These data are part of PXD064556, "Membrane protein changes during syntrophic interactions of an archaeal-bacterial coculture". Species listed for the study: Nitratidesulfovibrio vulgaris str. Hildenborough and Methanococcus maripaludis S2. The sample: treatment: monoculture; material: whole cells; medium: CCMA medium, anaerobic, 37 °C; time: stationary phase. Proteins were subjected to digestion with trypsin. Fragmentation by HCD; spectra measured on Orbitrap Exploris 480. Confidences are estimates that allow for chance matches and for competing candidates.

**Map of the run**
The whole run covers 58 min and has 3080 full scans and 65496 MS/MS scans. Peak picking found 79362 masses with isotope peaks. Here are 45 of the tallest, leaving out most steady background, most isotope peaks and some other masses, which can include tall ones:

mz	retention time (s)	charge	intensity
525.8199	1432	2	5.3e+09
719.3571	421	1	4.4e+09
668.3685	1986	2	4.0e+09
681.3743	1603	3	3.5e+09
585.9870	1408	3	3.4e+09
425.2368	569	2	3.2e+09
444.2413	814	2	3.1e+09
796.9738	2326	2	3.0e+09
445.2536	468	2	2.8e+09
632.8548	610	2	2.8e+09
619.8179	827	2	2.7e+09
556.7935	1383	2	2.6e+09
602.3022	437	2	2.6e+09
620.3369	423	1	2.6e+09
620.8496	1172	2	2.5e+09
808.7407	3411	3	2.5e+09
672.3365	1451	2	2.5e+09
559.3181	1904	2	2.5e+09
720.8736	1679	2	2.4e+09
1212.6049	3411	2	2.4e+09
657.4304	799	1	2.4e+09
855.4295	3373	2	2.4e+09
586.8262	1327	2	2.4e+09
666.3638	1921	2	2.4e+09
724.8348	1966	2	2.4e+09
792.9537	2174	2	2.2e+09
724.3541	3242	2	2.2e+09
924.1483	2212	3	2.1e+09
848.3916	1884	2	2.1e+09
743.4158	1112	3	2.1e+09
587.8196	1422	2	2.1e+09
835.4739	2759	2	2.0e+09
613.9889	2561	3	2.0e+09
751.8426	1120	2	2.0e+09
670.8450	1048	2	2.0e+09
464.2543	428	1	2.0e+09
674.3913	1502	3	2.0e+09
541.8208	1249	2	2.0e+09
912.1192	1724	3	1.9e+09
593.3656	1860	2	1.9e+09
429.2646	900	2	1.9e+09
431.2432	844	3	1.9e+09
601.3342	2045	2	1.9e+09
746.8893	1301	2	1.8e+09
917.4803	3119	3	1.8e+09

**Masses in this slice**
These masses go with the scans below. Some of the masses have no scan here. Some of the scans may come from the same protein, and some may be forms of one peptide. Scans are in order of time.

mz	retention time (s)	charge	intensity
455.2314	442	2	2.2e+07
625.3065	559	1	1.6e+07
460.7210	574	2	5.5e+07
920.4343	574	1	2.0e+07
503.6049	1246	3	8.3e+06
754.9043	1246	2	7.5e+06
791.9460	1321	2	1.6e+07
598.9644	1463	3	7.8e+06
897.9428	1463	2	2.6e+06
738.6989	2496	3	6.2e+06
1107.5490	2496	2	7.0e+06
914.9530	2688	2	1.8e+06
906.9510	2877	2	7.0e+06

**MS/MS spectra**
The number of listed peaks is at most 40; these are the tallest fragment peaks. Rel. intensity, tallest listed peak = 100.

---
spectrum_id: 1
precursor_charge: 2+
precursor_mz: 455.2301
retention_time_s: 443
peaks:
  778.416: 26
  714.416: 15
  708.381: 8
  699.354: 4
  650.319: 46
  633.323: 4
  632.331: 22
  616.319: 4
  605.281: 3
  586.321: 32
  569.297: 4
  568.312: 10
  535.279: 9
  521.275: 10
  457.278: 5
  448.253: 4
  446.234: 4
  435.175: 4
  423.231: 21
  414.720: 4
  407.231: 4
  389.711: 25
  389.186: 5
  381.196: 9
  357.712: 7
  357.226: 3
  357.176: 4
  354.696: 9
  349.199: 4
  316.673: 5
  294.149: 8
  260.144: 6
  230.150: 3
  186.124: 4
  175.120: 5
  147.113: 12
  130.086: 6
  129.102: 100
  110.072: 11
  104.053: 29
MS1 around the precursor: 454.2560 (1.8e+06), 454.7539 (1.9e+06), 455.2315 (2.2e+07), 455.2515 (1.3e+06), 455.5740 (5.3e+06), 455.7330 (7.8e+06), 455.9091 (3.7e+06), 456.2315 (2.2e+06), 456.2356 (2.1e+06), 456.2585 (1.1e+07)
Best candidate: MKENLM[Oxidation]K
ID confidence: very high
Assigned peaks:
y(1)-H2O 129.102
y(5) 650.319
y(5)-CH4SO 586.321
immonium M 104.053
y(6) 778.416
y(6)++ 389.711
prec-CH4SO++ 423.231
y(6)-CH4SO 714.416
y(1) 147.113
y(4) 521.275
y(6)-NH3++ 381.196
y(2) 294.149
y(6)-CH4SO++ 357.712
y(1)-NH3 130.086
b(2) 260.144
b(3) 389.186
y(4)-CH4SO 457.278
y(3) 407.231
b(6)-CH4SO 699.354
internal-ENL 357.176
b(5) 616.319
y(2)-CH4SO 230.150

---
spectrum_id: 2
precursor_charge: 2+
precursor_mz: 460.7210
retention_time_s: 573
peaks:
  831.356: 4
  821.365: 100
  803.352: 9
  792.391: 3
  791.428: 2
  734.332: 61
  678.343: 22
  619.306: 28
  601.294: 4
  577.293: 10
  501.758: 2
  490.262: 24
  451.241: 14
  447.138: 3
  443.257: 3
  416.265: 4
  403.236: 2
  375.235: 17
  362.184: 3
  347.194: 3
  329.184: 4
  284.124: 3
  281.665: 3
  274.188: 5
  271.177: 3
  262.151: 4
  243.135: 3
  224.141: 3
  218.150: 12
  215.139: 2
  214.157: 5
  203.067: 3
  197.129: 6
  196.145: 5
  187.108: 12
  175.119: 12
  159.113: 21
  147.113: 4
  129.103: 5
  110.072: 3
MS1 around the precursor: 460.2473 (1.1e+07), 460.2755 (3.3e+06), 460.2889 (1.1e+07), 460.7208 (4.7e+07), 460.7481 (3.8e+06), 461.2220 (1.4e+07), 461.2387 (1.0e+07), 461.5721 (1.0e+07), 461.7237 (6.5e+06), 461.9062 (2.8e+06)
Best candidate: VSDEDISR
ID confidence: very high
Assigned peaks:
y(7) 821.365
y(6) 734.332
y(5) 619.306
y(4) 490.262
a(2) 159.113
y(3) 375.235
y(1) 175.119
b(2) 187.108
y(7)-H2O 803.352
y(2) 262.151
y(5)-H2O 601.294
internal-SDED 447.138
b(3)-H2O 284.124
internal-SD 203.067

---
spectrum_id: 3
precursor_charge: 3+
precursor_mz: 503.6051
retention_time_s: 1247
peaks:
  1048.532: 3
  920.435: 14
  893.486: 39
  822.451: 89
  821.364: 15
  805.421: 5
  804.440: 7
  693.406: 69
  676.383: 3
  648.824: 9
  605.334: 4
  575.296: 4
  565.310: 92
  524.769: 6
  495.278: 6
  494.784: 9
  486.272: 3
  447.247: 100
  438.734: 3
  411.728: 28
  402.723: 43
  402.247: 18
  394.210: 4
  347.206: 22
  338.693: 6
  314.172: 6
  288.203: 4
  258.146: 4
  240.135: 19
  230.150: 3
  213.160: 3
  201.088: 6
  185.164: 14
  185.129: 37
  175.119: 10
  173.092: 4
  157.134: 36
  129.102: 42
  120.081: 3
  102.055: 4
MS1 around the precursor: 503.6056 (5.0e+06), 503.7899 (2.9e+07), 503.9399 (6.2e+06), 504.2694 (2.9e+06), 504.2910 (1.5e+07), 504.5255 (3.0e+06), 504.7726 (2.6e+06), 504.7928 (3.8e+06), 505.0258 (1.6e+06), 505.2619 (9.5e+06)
Best candidate: VIFTKVSDEDISR
ID confidence: high
Assigned peaks:
y(7) 821.364
a(2) 185.164
y(8) 920.435
y(1) 175.119
y(11)++ 648.824
y(9)++ 524.769
y(10)++ 575.296
immonium E 102.055
y(9) 1048.532
immonium F 120.081
b(2) 213.160

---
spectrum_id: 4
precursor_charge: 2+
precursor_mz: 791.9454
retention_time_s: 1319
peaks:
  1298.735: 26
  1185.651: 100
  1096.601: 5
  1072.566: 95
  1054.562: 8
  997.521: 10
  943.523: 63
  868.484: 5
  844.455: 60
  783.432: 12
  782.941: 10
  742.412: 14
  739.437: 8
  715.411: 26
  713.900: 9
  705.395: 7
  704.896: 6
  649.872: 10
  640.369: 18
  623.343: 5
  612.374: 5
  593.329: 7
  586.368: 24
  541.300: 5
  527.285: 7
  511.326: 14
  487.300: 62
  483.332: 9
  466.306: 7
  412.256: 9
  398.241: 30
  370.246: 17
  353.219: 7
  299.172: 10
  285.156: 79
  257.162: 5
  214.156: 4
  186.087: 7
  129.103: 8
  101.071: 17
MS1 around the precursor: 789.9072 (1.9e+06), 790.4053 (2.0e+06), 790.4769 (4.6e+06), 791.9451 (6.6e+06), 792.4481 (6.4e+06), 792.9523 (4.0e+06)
Best candidate: VGQILEVEEVPRSK
ID confidence: very high
Assigned peaks:
y(10) 1185.651
y(9) 1072.566
b(3) 285.156
y(8) 943.523
y(4) 487.300
y(7) 844.455
b(4) 398.241
y(6) 715.411
y(11) 1298.735
y(5) 586.368
b(6) 640.369
a(4) 370.246
immonium Q 101.071
y(13)++ 742.412
b(5) 511.326
prec-NH3++ 783.432
internal-GQI 299.172
b(9) 997.521
y(11)++ 649.872
prec-H2O++ 782.941
y(12)++ 713.900
internal-GQIL 412.256
a(5) 483.332
y(9)-H2O 1054.562
b(7) 739.437
a(2) 129.103
internal-GQ 186.087
y(12)-H2O++ isotope 705.395
y(10)++ 593.329
y(12)-H2O++ 704.896
a(3) 257.162
b(10) 1096.601
b(6)-NH3 623.343
a(6) 612.374
b(8) 868.484

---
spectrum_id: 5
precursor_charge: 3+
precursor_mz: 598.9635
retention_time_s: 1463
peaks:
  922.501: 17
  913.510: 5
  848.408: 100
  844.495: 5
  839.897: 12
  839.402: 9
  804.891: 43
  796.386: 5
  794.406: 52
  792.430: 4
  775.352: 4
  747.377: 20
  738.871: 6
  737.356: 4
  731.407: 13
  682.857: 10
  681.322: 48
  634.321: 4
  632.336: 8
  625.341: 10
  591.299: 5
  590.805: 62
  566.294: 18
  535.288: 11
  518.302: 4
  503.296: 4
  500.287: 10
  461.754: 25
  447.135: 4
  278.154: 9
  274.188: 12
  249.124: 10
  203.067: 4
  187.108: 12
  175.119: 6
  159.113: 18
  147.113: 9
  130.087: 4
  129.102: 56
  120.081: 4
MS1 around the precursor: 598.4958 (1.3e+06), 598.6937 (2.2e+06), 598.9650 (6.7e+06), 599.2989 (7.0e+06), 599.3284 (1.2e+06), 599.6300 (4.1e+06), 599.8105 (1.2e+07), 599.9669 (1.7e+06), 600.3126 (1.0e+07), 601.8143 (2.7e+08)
Best candidate: VSDEDISRMKENLMK
ID confidence: very high
Assigned peaks:
y(14)++ 848.408
y(1)-H2O 129.102
y(13)++ 804.891
y(12)++ 747.377
a(2) 159.113
y(14)-NH3++ 839.897
b(2) 187.108
y(10)++ 625.341
y(11)++ 682.857
y(2) 278.154
y(1) 147.113
y(14)-H2O++ 839.402
y(12)-NH3++ 738.871
y(1)-NH3 130.087
internal-SDED 447.135
y(5) 634.321
internal-SD 203.067
Likely also present: EFKIDYEVR, 2+, precursor 599.81. Ions: y(1) 175.119, y(2) 274.188, b(4) 518.302, y(4) 566.294, y(5) 681.322, y(6) 794.406, b(6) 796.386, y(7) 922.501

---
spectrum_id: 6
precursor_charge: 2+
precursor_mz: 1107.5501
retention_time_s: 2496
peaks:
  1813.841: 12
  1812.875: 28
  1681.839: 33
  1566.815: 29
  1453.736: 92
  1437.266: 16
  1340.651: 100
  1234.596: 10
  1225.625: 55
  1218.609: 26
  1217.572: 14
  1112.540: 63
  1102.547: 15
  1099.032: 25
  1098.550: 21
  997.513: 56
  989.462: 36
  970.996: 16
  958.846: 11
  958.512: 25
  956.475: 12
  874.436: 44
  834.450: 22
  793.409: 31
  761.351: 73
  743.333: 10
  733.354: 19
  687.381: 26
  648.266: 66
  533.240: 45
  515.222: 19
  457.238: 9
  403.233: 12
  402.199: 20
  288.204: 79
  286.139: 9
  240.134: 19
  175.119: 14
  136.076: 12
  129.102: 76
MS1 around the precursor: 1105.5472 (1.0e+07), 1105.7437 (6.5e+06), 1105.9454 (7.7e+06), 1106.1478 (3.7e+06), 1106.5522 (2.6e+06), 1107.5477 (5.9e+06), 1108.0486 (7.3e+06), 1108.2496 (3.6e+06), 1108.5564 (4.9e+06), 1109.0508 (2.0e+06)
Best candidate: SGEKMDIIDIDYFGNIDLR
ID confidence: very high
Assigned peaks:
y(11) 1340.651
y(12) 1453.736
y(2) 288.204
b(7) 761.351
b(6) 648.266
y(9) 1112.540
y(8) 997.513
y(10) 1225.625
b(5) 533.240
b(8) 874.436
b(9) 989.462
y(14) 1681.839
y(13) 1566.815
y(15) 1812.875
y(6) 687.381
prec-NH3++ 1099.032
y(7) 834.450
b(4) 402.199
a(7) 733.354
y(16)++ 970.996
b(10) 1102.547
b(11) 1217.572
y(1) 175.119
y(3) 403.233
immonium Y 136.076

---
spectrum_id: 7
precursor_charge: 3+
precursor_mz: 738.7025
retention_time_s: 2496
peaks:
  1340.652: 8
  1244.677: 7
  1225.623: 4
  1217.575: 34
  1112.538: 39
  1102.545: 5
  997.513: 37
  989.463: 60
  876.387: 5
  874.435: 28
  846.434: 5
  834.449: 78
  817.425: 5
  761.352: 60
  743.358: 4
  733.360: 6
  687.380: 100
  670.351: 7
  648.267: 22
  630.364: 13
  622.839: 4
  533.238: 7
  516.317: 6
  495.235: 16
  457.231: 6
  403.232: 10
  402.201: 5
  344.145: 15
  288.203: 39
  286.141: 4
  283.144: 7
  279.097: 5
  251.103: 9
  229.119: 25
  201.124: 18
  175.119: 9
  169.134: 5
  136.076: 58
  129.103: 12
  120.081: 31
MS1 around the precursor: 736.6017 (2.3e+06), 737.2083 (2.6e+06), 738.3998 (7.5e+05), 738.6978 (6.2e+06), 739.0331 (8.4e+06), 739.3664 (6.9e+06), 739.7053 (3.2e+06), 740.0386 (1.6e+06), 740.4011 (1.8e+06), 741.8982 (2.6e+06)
The same neutral mass as scan 6, in a different charge state and at about the same time. Recurring here: scan 6's y(2), y(3), y(6), y(7), y(8), y(9), y(10) and y(11).
Best candidate: SGEKMDIIDIDYFGNIDLR
ID confidence: very high
Assigned peaks:
y(6) 687.380
y(7) 834.449
b(7) 761.352
b(9) 989.463
immonium Y 136.076
y(9) 1112.538
y(2) 288.203
y(8) 997.513
b(11) 1217.575
immonium F 120.081
b(8) 874.435
internal-DI 229.119
b(6) 648.267
internal-DI-CO 201.124
b(9)++ 495.235
internal-DID 344.145
y(5) 630.364
y(3) 403.232
internal-DY-CO 251.103
y(1) 175.119
y(11) 1340.652
b(5) 533.238
y(6)-NH3 670.351
internal-DIID 457.231
a(7) 733.360
y(4) 516.317
y(7)-NH3 817.425
b(10) 1102.545
b(4) 402.201
internal-DY 279.097
y(10) 1225.623

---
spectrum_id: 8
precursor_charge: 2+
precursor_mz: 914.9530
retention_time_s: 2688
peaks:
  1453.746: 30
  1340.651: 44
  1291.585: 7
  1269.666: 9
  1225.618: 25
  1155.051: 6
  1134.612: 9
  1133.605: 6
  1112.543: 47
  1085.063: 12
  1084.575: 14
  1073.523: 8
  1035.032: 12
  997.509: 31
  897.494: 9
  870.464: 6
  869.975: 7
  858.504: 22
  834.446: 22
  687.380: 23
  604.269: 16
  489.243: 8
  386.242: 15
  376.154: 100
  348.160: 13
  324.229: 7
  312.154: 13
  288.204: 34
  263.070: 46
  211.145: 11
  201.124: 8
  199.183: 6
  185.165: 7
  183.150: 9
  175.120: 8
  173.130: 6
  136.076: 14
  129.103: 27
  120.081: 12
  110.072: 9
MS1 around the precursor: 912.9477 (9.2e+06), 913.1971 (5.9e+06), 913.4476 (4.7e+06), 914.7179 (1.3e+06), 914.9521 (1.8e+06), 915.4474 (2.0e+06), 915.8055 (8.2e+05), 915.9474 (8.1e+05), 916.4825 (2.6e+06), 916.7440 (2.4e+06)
Against scan 6, this peptide measures about 385.19 Da lighter. Recurring here: that scan's y(2), y(6), y(7), y(8), y(9), y(10), y(11) and y(12). Moved by the same mass: scan 6's b(6) to 263.070 (b(2) here), b(7) to 376.154 (b(3) here), b(8) to 489.243 (b(4) here), b(9) to 604.269 (b(5) here).
Best candidate: M[Oxidation]DIIDIDYFGNIDLR
ID confidence: high
Assigned peaks:
b(3) 376.154
y(9) 1112.543
b(2) 263.070
y(11) 1340.651
y(2) 288.204
y(8) 997.509
y(12) 1453.746
y(10) 1225.618
y(6) 687.380
y(7) 834.446
b(5) 604.269
immonium Y 136.076
b(3)-CH4SO 312.154
a(3) 348.160
immonium F 120.081
b(4) 489.243
y(1) 175.120

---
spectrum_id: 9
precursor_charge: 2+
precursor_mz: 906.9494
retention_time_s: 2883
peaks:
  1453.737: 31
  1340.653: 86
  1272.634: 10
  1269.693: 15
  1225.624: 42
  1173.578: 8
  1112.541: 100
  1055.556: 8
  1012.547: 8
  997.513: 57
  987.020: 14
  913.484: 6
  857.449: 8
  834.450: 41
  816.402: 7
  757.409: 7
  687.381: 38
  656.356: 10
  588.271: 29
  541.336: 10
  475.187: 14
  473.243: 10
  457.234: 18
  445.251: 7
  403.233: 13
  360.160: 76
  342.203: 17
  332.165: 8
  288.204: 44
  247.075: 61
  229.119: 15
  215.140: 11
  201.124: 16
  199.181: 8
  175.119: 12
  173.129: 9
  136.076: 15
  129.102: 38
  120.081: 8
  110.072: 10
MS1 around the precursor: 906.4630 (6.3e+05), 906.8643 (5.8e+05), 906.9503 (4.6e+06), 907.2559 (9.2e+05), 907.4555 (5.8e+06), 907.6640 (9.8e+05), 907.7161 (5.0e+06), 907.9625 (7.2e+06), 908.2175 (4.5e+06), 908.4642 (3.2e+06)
Compared with scan 8, the neutral mass is about 16.01 Da lighter. Recurring here: that scan's y(2), y(6), y(7), y(8), y(9), y(10), y(11) and y(12). Shifted by that mass: scan 8's b(4) to 473.243, b(5) to 588.271.
Best candidate: MDIIDIDYFGNIDLR
ID confidence: very high
Assigned peaks:
y(9) 1112.541
y(11) 1340.653
b(3) 360.160
b(2) 247.075
y(8) 997.513
y(2) 288.204
y(10) 1225.624
y(7) 834.450
y(6) 687.381
y(12) 1453.737
b(5) 588.271
internal-DIID 457.234
internal-DII 342.203
internal-DI-CO 201.124
immonium Y 136.076
internal-DI 229.119
y(3) 403.233
y(1) 175.119
b(4) 473.243
immonium F 120.081
a(3) 332.165
a(4) 445.251

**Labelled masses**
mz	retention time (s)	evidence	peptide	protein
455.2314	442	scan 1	MKENLM[Oxidation]K	metG
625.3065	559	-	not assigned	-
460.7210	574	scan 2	VSDEDISR	metG
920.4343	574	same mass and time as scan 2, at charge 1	VSDEDISR	metG
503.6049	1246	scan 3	VIFTKVSDEDISR	metG
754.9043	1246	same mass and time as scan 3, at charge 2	VIFTKVSDEDISR	metG
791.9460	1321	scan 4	VGQILEVEEVPRSK	metG
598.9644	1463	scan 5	VSDEDISRMKENLMK	metG
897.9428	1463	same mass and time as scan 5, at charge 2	VSDEDISRMKENLMK	metG
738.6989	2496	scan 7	SGEKMDIIDIDYFGNIDLR	metG
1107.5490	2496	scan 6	SGEKMDIIDIDYFGNIDLR	metG
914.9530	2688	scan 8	M[Oxidation]DIIDIDYFGNIDLR	metG
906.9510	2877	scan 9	MDIIDIDYFGNIDLR	metG

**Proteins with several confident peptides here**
- Scans 1, 2, 3, 4, 5, 6, 7, 8 and 9: 7 peptides of Methionine--tRNA ligase (metG, Q6M0E5). These scans cover residues 515-534 and 552-584 of its 663 residues.